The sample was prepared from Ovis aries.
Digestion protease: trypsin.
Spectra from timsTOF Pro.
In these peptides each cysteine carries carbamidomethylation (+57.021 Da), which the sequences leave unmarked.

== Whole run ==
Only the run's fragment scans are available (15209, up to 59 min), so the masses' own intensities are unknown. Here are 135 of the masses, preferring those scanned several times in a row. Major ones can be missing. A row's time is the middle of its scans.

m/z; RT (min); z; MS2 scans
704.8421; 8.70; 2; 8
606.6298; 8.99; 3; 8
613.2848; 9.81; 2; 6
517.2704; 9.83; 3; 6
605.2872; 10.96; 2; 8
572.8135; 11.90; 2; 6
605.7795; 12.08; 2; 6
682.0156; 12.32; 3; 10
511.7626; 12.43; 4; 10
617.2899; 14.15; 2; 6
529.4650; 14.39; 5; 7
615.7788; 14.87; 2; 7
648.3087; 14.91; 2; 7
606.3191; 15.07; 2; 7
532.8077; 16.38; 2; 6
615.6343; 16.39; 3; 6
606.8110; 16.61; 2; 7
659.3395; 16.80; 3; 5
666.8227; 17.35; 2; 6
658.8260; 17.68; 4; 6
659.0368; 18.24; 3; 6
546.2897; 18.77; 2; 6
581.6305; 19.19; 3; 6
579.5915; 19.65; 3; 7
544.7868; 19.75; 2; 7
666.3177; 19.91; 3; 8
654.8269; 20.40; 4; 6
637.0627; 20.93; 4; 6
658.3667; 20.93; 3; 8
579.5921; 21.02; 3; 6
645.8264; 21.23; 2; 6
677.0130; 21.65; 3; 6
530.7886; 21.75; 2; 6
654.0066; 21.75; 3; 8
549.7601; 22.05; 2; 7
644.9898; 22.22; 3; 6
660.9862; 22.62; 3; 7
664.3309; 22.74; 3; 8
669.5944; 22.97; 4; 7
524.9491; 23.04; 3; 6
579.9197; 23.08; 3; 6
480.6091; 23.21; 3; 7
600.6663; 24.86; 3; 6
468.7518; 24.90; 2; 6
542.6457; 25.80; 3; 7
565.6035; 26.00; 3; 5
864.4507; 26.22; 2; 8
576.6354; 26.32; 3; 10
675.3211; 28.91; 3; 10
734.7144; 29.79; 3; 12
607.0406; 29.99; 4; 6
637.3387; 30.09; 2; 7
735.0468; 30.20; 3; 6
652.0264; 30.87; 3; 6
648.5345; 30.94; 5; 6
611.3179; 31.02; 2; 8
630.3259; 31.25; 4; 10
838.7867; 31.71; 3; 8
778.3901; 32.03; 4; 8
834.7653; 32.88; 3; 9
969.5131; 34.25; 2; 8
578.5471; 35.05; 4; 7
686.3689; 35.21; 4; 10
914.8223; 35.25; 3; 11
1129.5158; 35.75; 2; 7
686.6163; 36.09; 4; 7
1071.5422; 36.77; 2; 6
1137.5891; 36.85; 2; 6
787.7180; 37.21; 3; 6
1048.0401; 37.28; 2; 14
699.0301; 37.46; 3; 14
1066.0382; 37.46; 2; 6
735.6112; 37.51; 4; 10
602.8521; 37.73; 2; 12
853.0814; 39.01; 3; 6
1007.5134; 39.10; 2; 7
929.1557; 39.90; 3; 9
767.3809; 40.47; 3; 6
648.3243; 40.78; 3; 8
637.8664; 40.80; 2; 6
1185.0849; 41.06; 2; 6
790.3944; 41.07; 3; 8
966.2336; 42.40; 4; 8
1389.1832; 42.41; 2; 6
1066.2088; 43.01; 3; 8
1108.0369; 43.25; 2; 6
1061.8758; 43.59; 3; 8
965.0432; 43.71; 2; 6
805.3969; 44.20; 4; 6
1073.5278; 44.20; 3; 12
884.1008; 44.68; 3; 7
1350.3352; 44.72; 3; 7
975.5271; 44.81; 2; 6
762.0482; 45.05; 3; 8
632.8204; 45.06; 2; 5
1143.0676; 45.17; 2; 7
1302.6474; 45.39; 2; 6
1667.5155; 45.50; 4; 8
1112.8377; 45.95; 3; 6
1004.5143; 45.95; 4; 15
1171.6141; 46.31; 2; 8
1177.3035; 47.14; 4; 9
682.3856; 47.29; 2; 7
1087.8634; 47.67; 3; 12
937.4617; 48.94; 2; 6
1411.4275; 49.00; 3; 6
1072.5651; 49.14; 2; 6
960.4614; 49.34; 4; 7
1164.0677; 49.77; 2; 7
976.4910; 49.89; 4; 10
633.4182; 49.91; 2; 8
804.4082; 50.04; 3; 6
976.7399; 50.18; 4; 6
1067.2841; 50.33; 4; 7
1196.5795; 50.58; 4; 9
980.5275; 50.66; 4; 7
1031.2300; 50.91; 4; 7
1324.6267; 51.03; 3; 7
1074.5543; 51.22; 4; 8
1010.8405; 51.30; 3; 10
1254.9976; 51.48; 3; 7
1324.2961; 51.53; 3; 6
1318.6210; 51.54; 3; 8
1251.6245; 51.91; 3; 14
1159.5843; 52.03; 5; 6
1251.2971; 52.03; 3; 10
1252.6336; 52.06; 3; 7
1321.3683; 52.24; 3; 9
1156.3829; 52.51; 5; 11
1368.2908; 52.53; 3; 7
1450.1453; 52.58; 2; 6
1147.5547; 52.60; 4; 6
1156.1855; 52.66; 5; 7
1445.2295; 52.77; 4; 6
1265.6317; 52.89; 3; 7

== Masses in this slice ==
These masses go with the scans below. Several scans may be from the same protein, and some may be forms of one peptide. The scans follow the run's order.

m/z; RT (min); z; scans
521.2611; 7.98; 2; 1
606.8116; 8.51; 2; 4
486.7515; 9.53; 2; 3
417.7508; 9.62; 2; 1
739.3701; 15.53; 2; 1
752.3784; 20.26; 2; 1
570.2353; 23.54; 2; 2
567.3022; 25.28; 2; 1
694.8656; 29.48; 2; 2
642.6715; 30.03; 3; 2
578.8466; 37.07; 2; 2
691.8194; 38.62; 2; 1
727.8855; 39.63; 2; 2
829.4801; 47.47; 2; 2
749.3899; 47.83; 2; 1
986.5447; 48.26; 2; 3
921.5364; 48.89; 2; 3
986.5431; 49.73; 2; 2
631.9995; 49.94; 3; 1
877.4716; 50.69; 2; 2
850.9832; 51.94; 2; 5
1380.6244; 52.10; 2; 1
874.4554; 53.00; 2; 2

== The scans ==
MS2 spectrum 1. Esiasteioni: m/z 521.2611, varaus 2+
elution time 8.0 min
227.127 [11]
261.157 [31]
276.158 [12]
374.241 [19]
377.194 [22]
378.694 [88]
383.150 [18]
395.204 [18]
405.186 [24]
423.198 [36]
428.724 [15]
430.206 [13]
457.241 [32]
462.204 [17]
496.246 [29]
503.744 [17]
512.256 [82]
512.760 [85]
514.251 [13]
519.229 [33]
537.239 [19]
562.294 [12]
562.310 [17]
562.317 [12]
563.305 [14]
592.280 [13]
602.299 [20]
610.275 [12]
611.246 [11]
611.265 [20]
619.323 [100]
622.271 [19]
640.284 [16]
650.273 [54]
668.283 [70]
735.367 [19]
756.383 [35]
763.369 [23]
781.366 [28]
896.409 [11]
Top candidate: EGVHGGMINK
Match probability: 0.99
Source protein: Uncharacterized protein (PFN1, A0AC11CUQ5)
Annotated peaks: 619.323: y6 | 378.694: y7(2+) | 512.760: precursor-H2O(2+) isotope | 512.256: precursor-H2O(2+) | 668.283: b7 | 650.273: b7-H2O | 423.198: b4 | 756.383: y7 | 519.229: b6-H2O | 261.157: y2 | 781.366: b8 | 405.186: b4-H2O | 602.299: y6-NH3 | 537.239: b6 | 374.241: y3 | 395.204: a4 | 383.150: HGGM internal | 640.284: a7

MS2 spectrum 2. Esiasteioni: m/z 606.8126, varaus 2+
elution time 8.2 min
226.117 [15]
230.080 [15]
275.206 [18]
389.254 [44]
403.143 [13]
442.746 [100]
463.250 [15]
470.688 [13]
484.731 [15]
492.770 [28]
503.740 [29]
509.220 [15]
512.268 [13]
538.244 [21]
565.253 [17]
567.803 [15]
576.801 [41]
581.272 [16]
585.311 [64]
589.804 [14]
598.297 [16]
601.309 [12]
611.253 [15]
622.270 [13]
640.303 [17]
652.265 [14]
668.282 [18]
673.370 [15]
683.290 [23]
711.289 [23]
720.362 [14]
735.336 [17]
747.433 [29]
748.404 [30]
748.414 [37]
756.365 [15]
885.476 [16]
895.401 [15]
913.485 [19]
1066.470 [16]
Top candidate: [+43.0058]-EGVHGGMINKK
Match probability: 0.85
Other contenders: other 0.15
Source protein: Uncharacterized protein (PFN1, A0AC11CUQ5)
Annotated peaks: 442.746: y8(2+) | 389.254: y3 | 747.433: y7 | 711.289: b7 | 275.206: y2 | 598.297: precursor-NH3(2+) | 230.080: b2 | 673.370: y6-NH3 | 512.268: y10-NH3(2+)

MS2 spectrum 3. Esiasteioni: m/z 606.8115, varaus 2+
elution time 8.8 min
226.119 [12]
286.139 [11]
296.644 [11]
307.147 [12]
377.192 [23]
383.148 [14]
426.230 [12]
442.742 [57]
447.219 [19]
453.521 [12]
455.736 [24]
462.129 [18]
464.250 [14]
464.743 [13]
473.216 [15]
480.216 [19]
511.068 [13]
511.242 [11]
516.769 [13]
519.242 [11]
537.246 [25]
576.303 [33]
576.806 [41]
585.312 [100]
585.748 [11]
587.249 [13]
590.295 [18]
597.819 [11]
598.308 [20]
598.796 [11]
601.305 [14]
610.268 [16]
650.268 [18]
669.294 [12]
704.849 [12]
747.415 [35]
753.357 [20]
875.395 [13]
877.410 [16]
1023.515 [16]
Top candidate: not identified

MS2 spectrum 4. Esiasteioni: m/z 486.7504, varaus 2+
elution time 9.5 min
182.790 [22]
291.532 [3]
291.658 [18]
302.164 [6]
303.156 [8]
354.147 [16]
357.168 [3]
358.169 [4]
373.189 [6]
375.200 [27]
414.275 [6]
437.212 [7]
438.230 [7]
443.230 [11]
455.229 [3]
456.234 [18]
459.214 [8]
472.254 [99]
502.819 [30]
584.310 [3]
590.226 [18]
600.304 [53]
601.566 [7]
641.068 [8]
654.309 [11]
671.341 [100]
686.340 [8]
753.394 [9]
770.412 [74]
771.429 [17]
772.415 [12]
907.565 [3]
Top candidate: AMVAQPAER
Match probability: 0.99
Source protein: Niban 1/2/3 domain-containing protein (JEQ12_003950, A0A836CXC7)
Annotated peaks: 671.341: y6 | 472.254: y4 | 770.412: y7 | 600.304: y5 | 375.200: y3 | 291.658: y5-H2O(2+) | 654.309: y6-NH3 | 753.394: y7-NH3 | 373.189: b4 | 358.169: y3-NH3 | 455.229: y4-NH3

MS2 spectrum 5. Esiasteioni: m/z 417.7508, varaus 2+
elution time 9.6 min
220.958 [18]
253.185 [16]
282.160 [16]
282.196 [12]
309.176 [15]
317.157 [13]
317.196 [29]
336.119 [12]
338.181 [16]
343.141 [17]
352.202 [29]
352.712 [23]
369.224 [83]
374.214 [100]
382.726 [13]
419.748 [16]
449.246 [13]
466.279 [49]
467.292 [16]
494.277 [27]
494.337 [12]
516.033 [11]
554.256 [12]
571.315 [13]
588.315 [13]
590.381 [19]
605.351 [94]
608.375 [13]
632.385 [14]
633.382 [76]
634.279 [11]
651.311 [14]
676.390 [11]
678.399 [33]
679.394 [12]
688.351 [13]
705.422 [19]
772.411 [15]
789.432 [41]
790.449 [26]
Top candidate: HLSKPPR
Match probability: 0.35
Other contenders: other 0.65
Source protein: Disco interacting protein 2 homolog C (DIP2C, A0AC11BEY8), if the peptide is right
Annotated peaks: 369.224: y3 | 466.279: b4 | 352.202: y3-NH3 | 338.181: b3 | 449.246: b4-NH3

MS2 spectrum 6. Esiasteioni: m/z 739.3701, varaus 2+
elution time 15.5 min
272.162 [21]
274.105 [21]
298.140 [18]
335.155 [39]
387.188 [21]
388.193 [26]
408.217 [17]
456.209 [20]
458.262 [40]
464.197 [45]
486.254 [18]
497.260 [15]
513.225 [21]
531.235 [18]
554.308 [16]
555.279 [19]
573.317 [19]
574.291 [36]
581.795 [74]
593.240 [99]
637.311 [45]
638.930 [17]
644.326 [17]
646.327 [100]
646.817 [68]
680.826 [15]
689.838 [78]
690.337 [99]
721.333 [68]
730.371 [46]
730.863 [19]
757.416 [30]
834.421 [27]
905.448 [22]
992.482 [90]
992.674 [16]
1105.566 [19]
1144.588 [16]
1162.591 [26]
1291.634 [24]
Top candidate: VSEGLSALKEECR
Match probability: 0.99
Source protein: Niban 1/2/3 domain-containing protein (JEQ12_003950, A0A836CXC7)
Annotated peaks: 646.327: y11(2+) | 690.337: y12(2+) isotope | 593.240: y4 | 992.482: y8 | 689.838: y12(2+) | 581.795: y10(2+) | 721.333: y5 | 730.371: precursor-H2O(2+) | 637.311: y11-H2O(2+) | 464.197: y3 | 458.262: a5 | 335.155: y2 | 757.416: b8 | 834.421: y6 | 1162.591: y10 | 1291.634: y11 | 905.448: y7 | 274.105: SEG internal | 272.162: LSA internal | 387.188: KEE internal | 555.279: b6-H2O | 1105.566: y9 | 730.863: precursor-NH3(2+) | 486.254: b5 | 298.140: b3-H2O | 644.326: b7 | 1144.588: y10-H2O | 680.826: y12-H2O(2+)

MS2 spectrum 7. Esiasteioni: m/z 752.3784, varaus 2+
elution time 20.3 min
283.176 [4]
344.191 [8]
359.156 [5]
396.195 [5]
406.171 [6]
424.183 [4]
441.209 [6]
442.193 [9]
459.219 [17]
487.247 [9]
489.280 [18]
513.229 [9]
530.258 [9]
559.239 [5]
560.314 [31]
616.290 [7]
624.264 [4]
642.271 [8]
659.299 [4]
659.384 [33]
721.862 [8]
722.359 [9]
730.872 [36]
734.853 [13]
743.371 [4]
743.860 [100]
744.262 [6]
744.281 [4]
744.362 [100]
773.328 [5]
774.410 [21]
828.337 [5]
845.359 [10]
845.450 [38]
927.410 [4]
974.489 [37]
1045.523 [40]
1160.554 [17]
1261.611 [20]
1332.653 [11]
Top candidate: KNTDSKNNLNAER
Match probability: 0.90
Source protein: APC regulator of WNT signaling pathway (APC, A0AC11DIN1)
Annotated peaks: 744.362: precursor-NH3(2+) isotope | 743.860: precursor-NH3(2+) | 1045.523: y9 | 1261.611: y11 | 1160.554: y10 | 459.219: b4 | 442.193: b4-NH3 | 344.191: b3 | 441.209: b4-H2O | 743.371: precursor-H2O(2+)

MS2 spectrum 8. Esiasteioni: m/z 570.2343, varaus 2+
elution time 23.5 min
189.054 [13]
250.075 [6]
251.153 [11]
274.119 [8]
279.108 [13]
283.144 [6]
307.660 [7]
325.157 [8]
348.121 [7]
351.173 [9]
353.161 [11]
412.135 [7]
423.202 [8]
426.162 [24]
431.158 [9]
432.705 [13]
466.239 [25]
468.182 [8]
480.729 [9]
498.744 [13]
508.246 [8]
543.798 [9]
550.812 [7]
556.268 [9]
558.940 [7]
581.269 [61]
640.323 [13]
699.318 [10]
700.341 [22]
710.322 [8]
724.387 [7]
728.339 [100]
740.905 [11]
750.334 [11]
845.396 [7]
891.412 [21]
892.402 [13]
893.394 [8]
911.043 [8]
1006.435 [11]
Top candidate: SGAHIDFYDD
Match probability: 0.99
Source protein: Sepiapterin reductase (SPR, A0AC11B7K8)
Annotated peaks: 728.339: b7 | 581.269: b6 | 466.239: b5 | 700.341: a7 | 891.412: b8 | 353.161: b4 | 251.153: HI internal | 1006.435: b9 | 710.322: b7-H2O | 412.135: y3

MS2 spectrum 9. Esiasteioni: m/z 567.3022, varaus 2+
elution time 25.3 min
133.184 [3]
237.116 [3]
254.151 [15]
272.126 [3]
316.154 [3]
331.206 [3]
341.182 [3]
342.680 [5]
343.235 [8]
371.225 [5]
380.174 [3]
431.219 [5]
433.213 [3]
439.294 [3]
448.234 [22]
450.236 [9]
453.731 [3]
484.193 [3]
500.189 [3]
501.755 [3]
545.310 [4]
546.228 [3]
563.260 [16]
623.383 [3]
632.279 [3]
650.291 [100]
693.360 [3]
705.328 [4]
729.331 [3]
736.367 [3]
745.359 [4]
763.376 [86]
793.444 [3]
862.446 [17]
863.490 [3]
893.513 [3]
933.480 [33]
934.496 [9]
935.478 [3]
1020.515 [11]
Top candidate: LSAVLSDCIR
Match probability: 0.99
Source protein: Niban 1/2/3 domain-containing protein (JEQ12_003950, A0A836CXC7)
Annotated peaks: 650.291: y5 | 763.376: y6 | 933.480: y8 | 448.234: y3 | 862.446: y7 | 563.260: y4 | 254.151: b3-H2O | 1020.515: y9 | 343.235: a4 | 371.225: b4 | 745.359: y6-H2O | 546.228: y4-NH3 | 632.279: y5-H2O | 501.755: y9-H2O(2+)

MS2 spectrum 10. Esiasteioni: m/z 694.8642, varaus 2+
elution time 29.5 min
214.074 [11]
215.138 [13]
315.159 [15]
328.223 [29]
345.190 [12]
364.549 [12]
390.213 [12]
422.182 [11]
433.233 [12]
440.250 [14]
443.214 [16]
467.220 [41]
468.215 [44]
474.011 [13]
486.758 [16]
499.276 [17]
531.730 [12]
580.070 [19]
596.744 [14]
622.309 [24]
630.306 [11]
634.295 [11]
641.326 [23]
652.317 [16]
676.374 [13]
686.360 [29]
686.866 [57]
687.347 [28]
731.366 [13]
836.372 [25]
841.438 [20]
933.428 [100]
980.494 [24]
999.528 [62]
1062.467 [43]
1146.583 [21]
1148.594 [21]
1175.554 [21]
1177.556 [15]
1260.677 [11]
Top candidate: KNFGTSLYSMIK
Match probability: 0.90
Source protein: Annexin (JEQ12_017167, A0A6P3TEE5)
Annotated peaks: 999.528: y9 | 686.360: precursor-NH3(2+) | 622.309: y11-NH3(2+) | 980.494: b9-H2O | 641.326: y5 | 1146.583: y10 | 841.438: y7 | 731.366: b7-NH3 | 390.213: b3

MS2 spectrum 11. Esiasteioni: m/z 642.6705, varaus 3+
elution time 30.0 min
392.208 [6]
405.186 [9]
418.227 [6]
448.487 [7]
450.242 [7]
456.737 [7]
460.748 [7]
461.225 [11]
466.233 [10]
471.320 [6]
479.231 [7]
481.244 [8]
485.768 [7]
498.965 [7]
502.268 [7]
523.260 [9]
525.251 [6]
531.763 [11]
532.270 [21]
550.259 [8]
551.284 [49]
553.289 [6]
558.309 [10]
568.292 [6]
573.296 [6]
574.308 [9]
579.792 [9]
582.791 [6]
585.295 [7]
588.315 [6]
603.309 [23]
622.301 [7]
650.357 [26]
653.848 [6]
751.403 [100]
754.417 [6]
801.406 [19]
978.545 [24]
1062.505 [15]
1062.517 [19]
Top candidate: TKSTGGAPTFNITVTMTAK
Match probability: 0.99
Source protein: Uncharacterized protein (PFN1, A0AC11CUQ5)
Annotated peaks: 751.403: y7 | 551.284: y5 | 650.357: y6 | 978.545: y9 | 603.309: b7 | 532.270: b6 | 801.406: b9 | 1062.517: b11 | 531.763: b11(2+) | 466.233: b10-NH3(2+) | 523.260: b11-NH3(2+) | 579.792: b12-NH3(2+) | 450.242: y4 | 585.295: b7-H2O | 392.208: b9-H2O(2+) | 588.315: b12(2+) | 653.848: y12-NH3(2+) | 418.227: b4

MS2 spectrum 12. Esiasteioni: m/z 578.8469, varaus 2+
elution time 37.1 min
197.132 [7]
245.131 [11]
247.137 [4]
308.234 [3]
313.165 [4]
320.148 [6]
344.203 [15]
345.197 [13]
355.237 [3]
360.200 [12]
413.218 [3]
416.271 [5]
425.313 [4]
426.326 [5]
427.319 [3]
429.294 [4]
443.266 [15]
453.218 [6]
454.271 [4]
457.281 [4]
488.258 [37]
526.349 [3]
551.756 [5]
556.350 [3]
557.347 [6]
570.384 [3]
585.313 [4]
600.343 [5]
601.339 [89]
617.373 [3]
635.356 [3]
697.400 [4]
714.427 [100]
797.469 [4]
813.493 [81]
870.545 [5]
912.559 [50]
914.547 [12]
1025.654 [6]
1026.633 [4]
Top candidate: MLVVLLQANR
Match probability: 0.99
Source protein: Annexin (JEQ12_017167, A0A6P3TEE5)
Annotated peaks: 714.427: y6 | 601.339: y5 | 813.493: y7 | 912.559: y8 | 488.258: y4 | 443.266: b4 | 344.203: b3 | 360.200: y3 | 245.131: b2 | 1025.654: y9 | 425.313: LVVL internal | 697.400: y6-NH3 | 556.350: b5

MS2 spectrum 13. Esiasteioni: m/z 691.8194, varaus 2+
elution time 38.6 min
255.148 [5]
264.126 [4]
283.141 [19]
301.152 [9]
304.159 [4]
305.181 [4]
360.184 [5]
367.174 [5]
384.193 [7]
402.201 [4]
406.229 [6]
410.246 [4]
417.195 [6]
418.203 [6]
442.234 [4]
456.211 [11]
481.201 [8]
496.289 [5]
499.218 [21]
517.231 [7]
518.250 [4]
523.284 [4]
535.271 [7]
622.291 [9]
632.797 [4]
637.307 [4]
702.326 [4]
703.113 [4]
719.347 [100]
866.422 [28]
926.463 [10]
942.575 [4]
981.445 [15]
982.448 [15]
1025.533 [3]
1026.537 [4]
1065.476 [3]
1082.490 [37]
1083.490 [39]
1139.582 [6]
Top candidate: [+43.0058]-GTVTDFPGFNER
Match probability: 0.85
Other contenders: other 0.15
Source protein: Annexin (JEQ12_017167, A0A6P3TEE5)
Annotated peaks: 719.347: y6 | 1083.490: y9 isotope | 1082.490: y9 | 866.422: y7 | 499.218: b5-H2O | 283.141: b3-H2O | 981.445: y8 | 982.448: y8 isotope | 301.152: b3 | 622.291: y5 | 384.193: b4-H2O | 517.231: b5 | 418.203: y3 | 360.184: y6(2+) | 304.159: y2 | 402.201: b4 | 632.797: y11-H2O(2+) | 702.326: y6-NH3 | 1065.476: y9-NH3

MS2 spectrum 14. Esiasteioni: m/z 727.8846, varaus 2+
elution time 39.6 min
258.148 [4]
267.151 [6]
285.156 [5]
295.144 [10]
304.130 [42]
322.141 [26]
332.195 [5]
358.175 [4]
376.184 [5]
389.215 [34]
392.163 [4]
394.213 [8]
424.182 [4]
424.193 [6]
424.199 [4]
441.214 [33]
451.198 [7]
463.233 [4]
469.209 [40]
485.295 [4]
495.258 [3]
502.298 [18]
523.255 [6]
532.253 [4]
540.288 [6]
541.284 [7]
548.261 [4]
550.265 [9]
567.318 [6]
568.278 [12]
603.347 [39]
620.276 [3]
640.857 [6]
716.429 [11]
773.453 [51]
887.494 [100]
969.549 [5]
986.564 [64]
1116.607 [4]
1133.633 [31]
Top candidate: SSFFVNGLTLGGQK
Match probability: 0.99
Source protein: Uncharacterized protein (PFN1, A0AC11CUQ5)
Annotated peaks: 887.494: y9 | 986.564: y10 | 773.453: y8 | 304.130: b3-H2O | 469.209: b4 | 603.347: y6 | 389.215: y4 | 441.214: a4 | 1133.633: y11 | 322.141: b3 | 502.298: y5 | 568.278: b5 | 716.429: y7 | 295.144: FF internal | 550.265: b5-H2O | 394.213: FFV internal | 451.198: b4-H2O | 567.318: y11(2+) | 267.151: FF-CO internal | 640.857: y12(2+) | 285.156: NGL internal | 332.195: y3 | 258.148: y2-NH3 | 1116.607: y11-NH3

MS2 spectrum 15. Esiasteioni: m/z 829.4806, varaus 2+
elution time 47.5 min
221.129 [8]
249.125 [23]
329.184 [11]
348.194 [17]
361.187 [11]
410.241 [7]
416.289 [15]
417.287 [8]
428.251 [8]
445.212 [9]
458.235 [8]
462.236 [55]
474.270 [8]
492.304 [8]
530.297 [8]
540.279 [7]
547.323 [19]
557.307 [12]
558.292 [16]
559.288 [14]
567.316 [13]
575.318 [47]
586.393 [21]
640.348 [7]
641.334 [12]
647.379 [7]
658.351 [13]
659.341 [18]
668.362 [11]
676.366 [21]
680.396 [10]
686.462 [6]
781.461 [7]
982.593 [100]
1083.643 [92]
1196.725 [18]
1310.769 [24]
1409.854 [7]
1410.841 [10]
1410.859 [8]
Top candidate: TFVNITPAEVGILVGK
Match probability: 0.90
Source protein: Uncharacterized protein (PFN1, A0AC11CUQ5)
Annotated peaks: 982.593: y10 | 1083.643: y11 | 462.236: b4 | 575.318: b5 | 1310.769: y13 | 249.125: b2 | 586.393: y6 | 676.366: b6 | 547.323: a5 | 659.341: b6-NH3 | 1196.725: y12 | 348.194: b3 | 558.292: b5-NH3 | 416.289: y4 | 567.316: PAEVGI internal | 658.351: b6-H2O | 557.307: b5-H2O | 361.187: FVN internal | 329.184: NIT internal | 445.212: b4-NH3 | 221.129: a2 | 1410.859: y14 isotope | 474.270: FVNI internal | 428.251: VNIT internal | 1409.854: y14 | 647.379: y13-NH3(2+)

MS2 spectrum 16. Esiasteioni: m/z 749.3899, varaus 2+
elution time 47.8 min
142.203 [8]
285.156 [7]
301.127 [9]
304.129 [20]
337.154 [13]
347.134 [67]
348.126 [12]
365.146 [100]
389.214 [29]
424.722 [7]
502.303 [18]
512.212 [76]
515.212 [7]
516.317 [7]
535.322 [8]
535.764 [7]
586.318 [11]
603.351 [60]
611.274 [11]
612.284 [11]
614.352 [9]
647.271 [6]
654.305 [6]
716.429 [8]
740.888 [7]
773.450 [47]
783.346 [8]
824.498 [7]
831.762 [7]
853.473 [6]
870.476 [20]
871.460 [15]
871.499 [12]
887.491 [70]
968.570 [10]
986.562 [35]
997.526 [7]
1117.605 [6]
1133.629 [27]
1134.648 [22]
Compared with scan 14, the neutral mass is about 43.01 Da heavier. The peaks in common include that scan's y4, y5, y6, y7, y8, y9, y10 and y11. Moved by the same mass: scan 14's b3 to 365.146, b4 to 512.212, b5 to 611.274.
Top candidate: [+43.0058]-SSFFVNGLTLGGQK
Match probability: 0.90
Source protein: Uncharacterized protein (PFN1, A0AC11CUQ5)
Annotated peaks: 365.146: b3 | 512.212: b4 | 887.491: y9 | 347.134: b3-H2O | 603.351: y6 | 773.450: y8 | 986.562: y10 | 389.214: y4 | 1133.629: y11 | 870.476: y9-NH3 | 502.303: y5 | 337.154: a3 | 586.318: y6-NH3 | 611.274: b5 | 716.429: y7 | 285.156: NGL internal

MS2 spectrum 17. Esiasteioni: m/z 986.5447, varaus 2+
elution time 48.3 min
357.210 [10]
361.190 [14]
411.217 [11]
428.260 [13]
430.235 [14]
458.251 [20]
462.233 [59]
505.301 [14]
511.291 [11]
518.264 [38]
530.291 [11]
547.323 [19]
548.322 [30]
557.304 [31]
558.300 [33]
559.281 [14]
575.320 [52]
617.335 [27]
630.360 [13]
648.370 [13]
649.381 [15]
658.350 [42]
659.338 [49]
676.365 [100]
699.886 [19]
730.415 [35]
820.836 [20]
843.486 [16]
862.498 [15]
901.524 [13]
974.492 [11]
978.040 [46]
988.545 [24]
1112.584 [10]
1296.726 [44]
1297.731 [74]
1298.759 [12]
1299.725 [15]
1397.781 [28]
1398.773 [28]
Top candidate: TFVNITPAEVGILVGK[+43.0058]DR
Match probability: 0.35
Other contenders: other 0.65
Source protein: Uncharacterized protein (PFN1, A0AC11CUQ5), if the peptide is right
Annotated peaks: 676.365: b6 | 462.233: b4 | 575.320: b5 | 659.338: b6-NH3 | 978.040: precursor-NH3(2+) | 1296.726: y12 | 658.350: b6-H2O | 518.264: y4 | 730.415: y6 | 558.300: b5-NH3 | 557.304: b5-H2O | 1398.773: y13 isotope | 1397.781: y13 | 617.335: y5 | 547.323: a5 | 862.498: y16(2+) | 648.370: a6 | 1112.584: b11-NH3

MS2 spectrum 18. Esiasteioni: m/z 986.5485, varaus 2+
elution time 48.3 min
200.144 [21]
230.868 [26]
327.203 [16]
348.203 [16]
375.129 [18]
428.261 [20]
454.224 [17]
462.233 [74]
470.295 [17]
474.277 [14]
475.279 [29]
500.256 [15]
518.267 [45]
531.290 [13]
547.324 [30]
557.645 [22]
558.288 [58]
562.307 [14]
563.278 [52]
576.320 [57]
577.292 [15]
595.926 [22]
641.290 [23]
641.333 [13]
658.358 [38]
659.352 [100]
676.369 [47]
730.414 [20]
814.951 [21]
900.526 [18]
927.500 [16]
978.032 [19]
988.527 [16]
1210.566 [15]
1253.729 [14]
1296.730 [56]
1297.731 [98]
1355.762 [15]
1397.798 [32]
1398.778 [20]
Top candidate: TFVNITPAEVGILVGK[+43.0058]DR
Match probability: 0.40
Other contenders: other 0.60
Source protein: Uncharacterized protein (PFN1, A0AC11CUQ5), if the peptide is right
Annotated peaks: 659.352: b6-NH3 | 462.233: b4 | 558.288: b5-NH3 | 1296.730: y12 | 676.369: b6 | 518.267: y4 | 658.358: b6-H2O | 1397.798: y13 | 730.414: y6 | 978.032: precursor-NH3(2+) | 900.526: y8 | 927.500: y17-NH3(2+) | 327.203: VNI internal | 500.256: y4-H2O | 1355.762: b13

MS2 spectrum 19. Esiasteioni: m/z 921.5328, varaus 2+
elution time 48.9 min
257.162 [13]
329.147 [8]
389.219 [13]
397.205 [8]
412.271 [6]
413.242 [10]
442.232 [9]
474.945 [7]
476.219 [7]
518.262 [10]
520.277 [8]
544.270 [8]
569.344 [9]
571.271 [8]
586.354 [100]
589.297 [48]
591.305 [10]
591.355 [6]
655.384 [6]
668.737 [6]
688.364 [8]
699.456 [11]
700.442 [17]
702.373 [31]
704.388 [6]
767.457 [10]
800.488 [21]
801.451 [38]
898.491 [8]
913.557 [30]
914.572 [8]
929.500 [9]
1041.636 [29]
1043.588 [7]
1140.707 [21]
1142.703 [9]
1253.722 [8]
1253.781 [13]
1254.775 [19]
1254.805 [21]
Top candidate: IFQEALVQITLPTLQK
Match probability: 0.90
Source protein: Niban 1/2/3 domain-containing protein (JEQ12_003950, A0A836CXC7)
Annotated peaks: 586.354: y5 | 589.297: b5 | 801.451: b7 | 702.373: b6 | 913.557: y8 | 1041.636: y9 | 800.488: y7 | 1140.707: y10 | 1254.775: y11 isotope | 257.162: y2-H2O | 1253.781: y11 | 389.219: b3 | 413.242: EALV internal | 518.262: b4 | 442.232: QEAL internal | 929.500: b8 | 329.147: QEA internal

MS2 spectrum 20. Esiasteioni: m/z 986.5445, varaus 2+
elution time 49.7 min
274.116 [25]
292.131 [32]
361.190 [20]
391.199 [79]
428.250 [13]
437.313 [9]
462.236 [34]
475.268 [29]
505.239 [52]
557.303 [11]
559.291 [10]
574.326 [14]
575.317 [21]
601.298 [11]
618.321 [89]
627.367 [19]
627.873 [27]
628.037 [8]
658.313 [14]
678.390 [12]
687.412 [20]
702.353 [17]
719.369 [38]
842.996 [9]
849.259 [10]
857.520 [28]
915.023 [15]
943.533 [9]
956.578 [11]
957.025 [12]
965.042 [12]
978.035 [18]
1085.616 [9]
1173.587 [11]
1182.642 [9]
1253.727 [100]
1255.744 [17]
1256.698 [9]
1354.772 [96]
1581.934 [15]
Top candidate: [+43.0058]-TFVNITPAEVGILVGKDR
Match probability: 0.90
Source protein: Uncharacterized protein (PFN1, A0AC11CUQ5)
Annotated peaks: 1253.727: y12 | 1354.772: y13 | 618.321: b5 | 391.199: b3 | 505.239: b4 | 719.369: b6 | 292.131: b2 | 475.268: y4 | 857.520: y8 | 627.873: y12(2+) isotope | 274.116: b2-H2O | 687.412: y6 | 627.367: y12(2+) | 978.035: precursor-NH3(2+) | 702.353: b6-NH3 | 574.326: y5 | 428.250: VNIT internal | 557.303: y5-NH3 | 956.578: y9 | 601.298: b5-NH3 | 1085.616: y10

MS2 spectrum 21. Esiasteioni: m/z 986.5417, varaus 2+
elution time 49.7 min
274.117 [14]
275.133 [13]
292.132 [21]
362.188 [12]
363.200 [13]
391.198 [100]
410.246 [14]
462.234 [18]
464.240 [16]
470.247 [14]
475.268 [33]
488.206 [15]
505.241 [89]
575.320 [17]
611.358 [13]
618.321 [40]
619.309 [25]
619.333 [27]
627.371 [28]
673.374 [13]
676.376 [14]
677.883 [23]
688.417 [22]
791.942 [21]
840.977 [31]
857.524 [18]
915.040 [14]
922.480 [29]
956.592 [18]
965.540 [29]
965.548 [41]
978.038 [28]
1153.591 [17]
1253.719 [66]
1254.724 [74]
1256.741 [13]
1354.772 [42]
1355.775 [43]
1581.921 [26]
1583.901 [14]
Top candidate: [+43.0058]-TFVNITPAEVGILVGKDR
Match probability: 0.40
Other contenders: other 0.60
Source protein: Uncharacterized protein (PFN1, A0AC11CUQ5), if the peptide is right
Annotated peaks: 391.198: b3 | 505.241: b4 | 1254.724: y12 isotope | 1253.719: y12 | 1355.775: y13 isotope | 1354.772: y13 | 618.321: b5 | 475.268: y4 | 840.977: y16(2+) | 627.371: y12(2+) | 978.038: precursor-NH3(2+) | 1581.921: y15 | 677.883: y13(2+) | 292.132: b2 | 857.524: y8 | 956.592: y9 | 488.206: b4-NH3 | 274.117: b2-H2O | 363.200: a3

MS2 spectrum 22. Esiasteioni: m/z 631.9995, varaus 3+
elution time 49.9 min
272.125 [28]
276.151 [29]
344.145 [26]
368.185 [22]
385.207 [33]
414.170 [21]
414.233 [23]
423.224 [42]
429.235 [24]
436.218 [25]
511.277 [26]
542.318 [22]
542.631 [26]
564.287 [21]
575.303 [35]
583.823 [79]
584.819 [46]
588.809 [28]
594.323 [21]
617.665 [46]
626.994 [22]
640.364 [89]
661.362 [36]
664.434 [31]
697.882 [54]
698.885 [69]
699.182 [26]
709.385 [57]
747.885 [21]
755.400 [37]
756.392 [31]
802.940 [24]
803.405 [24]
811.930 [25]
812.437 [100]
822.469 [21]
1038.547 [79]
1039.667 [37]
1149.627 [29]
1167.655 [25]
Top candidate: [+43.0058]-DLLDDLKSELTGKFEK
Match probability: 0.75
Other contenders: other 0.25
Source protein: Annexin (JEQ12_017167, A0A6P3TEE5), if the peptide is right
Annotated peaks: 640.364: y11(2+) | 583.823: y10(2+) | 1038.547: y9 | 709.385: y6 | 697.882: y12(2+) | 423.224: y3 | 755.400: y13(2+) | 575.303: y10-NH3(2+) | 385.207: b3 | 276.151: y2 | 1149.627: y10-NH3 | 272.125: b2 | 344.145: LDD internal | 811.930: y14(2+) | 802.940: y14-H2O(2+) | 822.469: y7

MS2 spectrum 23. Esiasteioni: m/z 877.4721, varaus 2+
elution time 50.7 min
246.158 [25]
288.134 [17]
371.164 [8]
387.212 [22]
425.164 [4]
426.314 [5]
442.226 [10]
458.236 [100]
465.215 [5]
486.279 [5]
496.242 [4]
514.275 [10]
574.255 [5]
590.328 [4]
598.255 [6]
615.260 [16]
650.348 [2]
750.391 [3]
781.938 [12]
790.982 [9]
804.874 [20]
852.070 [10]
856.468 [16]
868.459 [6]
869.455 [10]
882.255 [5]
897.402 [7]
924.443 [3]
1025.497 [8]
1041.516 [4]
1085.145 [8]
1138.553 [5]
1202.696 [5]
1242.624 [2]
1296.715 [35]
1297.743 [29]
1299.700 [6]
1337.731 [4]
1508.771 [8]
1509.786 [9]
Top candidate: [+43.0058]-MLVVLLQANRDPDAR
Match probability: 0.35
Other contenders: other 0.65
Source protein: Annexin (JEQ12_017167, A0A6P3TEE5), if the peptide is right
Annotated peaks: 458.236: y4 | 1296.715: b11 | 246.158: y2 | 387.212: b3 | 288.134: b2 | 781.938: y14-NH3(2+) | 1509.786: b13 isotope | 1508.771: b13 | 897.402: y8-NH3 | 868.459: precursor-H2O(2+) | 486.279: b4 | 1138.553: y10-NH3

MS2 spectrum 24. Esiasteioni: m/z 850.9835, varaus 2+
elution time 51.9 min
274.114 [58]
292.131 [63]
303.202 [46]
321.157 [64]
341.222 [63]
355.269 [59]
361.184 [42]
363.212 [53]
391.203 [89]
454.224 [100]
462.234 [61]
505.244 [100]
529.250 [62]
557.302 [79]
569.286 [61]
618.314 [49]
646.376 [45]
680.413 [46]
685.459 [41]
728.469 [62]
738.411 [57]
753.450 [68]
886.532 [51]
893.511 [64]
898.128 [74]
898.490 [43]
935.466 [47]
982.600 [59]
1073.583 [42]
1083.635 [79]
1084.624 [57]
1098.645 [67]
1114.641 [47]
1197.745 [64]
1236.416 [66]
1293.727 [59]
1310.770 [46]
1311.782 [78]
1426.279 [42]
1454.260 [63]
Top candidate: [+43.0058]-TFVNITPAEVGILVGK
Match probability: 0.40
Other contenders: other 0.60
Source protein: Uncharacterized protein (PFN1, A0AC11CUQ5), if the peptide is right
Annotated peaks: 505.244: b4 | 391.203: b3 | 1083.635: y11 | 292.131: b2 | 982.600: y10 | 1293.727: y13-NH3 | 274.114: b2-H2O | 618.314: b5 | 303.202: y3 | 1310.770: y13 | 685.459: y7

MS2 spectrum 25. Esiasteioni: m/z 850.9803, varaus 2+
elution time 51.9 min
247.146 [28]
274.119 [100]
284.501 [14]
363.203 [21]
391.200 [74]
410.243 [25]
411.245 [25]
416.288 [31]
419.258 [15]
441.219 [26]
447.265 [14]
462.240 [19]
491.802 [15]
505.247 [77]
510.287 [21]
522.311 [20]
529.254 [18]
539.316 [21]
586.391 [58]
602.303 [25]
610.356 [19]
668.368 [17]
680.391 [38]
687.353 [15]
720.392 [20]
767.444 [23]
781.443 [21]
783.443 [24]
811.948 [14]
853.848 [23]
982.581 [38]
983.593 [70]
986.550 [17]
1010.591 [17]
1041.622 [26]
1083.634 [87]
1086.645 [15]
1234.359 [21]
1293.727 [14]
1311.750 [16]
Top candidate: [+43.0058]-TFVNITPAEVGILVGK
Match probability: 0.40
Other contenders: other 0.60
Source protein: Uncharacterized protein (PFN1, A0AC11CUQ5), if the peptide is right
Annotated peaks: 274.119: b2-H2O | 1083.634: y11 | 505.247: b4 | 391.200: b3 | 586.391: y6 | 982.581: y10 | 416.288: y4 | 247.146: FV internal | 363.203: a3 | 491.802: y10(2+) | 1293.727: y13-NH3

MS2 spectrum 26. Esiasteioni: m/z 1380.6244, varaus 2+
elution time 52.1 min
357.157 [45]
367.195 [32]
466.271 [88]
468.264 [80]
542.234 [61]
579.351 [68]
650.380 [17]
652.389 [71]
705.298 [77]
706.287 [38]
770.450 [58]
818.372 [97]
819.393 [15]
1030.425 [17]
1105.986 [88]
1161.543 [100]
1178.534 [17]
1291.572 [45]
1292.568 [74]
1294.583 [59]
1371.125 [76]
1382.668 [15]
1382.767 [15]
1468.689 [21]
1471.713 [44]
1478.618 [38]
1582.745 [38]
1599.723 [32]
Top candidate: not identified

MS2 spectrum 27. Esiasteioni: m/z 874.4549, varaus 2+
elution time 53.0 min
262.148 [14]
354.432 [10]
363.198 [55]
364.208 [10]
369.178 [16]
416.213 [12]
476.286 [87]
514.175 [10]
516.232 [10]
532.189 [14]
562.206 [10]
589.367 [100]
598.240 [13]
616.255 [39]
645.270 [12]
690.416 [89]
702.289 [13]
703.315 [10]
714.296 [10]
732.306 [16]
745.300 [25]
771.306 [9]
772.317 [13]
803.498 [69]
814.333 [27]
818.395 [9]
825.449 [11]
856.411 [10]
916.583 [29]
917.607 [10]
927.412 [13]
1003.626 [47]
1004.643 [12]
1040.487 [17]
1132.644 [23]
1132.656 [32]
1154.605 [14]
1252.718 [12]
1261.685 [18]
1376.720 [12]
Top candidate: [+43.0058]-GLGTDEESILTLLTSR
Match probability: 0.80
Other contenders: other 0.20
Source protein: Annexin (JEQ12_017167, A0A6P3TEE5), if the peptide is right
Annotated peaks: 589.367: y5 | 690.416: y6 | 476.286: y4 | 803.498: y7 | 363.198: y3 | 1003.626: y9 | 616.255: b6 | 1132.656: y10 | 916.583: y8 | 814.333: b8-H2O | 745.300: b7 | 1261.685: y11 | 1040.487: b10-H2O | 262.148: y2 | 598.240: b6-H2O | 927.412: b9-H2O | 1376.720: y12

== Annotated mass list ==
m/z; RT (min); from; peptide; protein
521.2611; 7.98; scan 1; EGVHGGMINK; PFN1
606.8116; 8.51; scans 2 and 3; [+43.0058]-EGVHGGMINKK; PFN1
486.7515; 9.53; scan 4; AMVAQPAER; Niban 1/2/3 domain-containing protein (A0A836CXC7)
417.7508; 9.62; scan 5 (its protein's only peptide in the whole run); HLSKPPR (only a guess); DIP2C, if the peptide is right (rests on one peptide)
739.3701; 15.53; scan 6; VSEGLSALKEECR; Niban 1/2/3 domain-containing protein (A0A836CXC7)
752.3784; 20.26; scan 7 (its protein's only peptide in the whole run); KNTDSKNNLNAER; APC (rests on one peptide)
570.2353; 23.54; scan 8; SGAHIDFYDD; SPR
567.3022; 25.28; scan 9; LSAVLSDCIR; Niban 1/2/3 domain-containing protein (A0A836CXC7)
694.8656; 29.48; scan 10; KNFGTSLYSMIK; Annexin (A0A6P3TEE5)
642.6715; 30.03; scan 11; TKSTGGAPTFNITVTMTAK; PFN1
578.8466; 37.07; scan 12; MLVVLLQANR; Annexin (A0A6P3TEE5)
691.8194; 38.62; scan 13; [+43.0058]-GTVTDFPGFNER; Annexin (A0A6P3TEE5)
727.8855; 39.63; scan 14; SSFFVNGLTLGGQK; PFN1
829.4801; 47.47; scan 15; TFVNITPAEVGILVGK; PFN1
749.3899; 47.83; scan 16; [+43.0058]-SSFFVNGLTLGGQK; PFN1
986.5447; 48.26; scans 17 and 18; TFVNITPAEVGILVGK[+43.0058]DR (only a guess); PFN1, if the peptide is right
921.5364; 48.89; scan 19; IFQEALVQITLPTLQK; Niban 1/2/3 domain-containing protein (A0A836CXC7)
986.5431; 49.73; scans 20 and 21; [+43.0058]-TFVNITPAEVGILVGKDR; PFN1
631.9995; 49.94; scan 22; [+43.0058]-DLLDDLKSELTGKFEK (uncertain); Annexin (A0A6P3TEE5), if the peptide is right
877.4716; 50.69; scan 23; [+43.0058]-MLVVLLQANRDPDAR (only a guess); Annexin (A0A6P3TEE5), if the peptide is right
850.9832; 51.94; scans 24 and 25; [+43.0058]-TFVNITPAEVGILVGK (only a guess); PFN1, if the peptide is right
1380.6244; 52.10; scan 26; unknown; -
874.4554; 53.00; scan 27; [+43.0058]-GLGTDEESILTLLTSR (uncertain); Annexin (A0A6P3TEE5), if the peptide is right

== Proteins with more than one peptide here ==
- Scans 1, 2, 11, 14, 15, 16 and 20: 6 peptides of Uncharacterized protein (PFN1, A0AC11CUQ5). These scans cover residues 77-108, 128-146 and 155-165 of its 178 residues. Scans 17, 18, 21, 24 and 25 may belong here too.
- Scans 4, 6, 9 and 19: 4 peptides of Niban 1/2/3 domain-containing protein (JEQ12_003950, A0A836CXC7). These scans cover residues 329-338, 429-441, 471-479 and 637-652 of its 1071 residues.
- Scans 10, 12 and 13: 3 peptides of Annexin (JEQ12_017167, A0A6P3TEE5). These scans cover residues 7-18, 152-161 and 290-301 of its 321 residues. Scans 22, 23 and 27 may belong here too.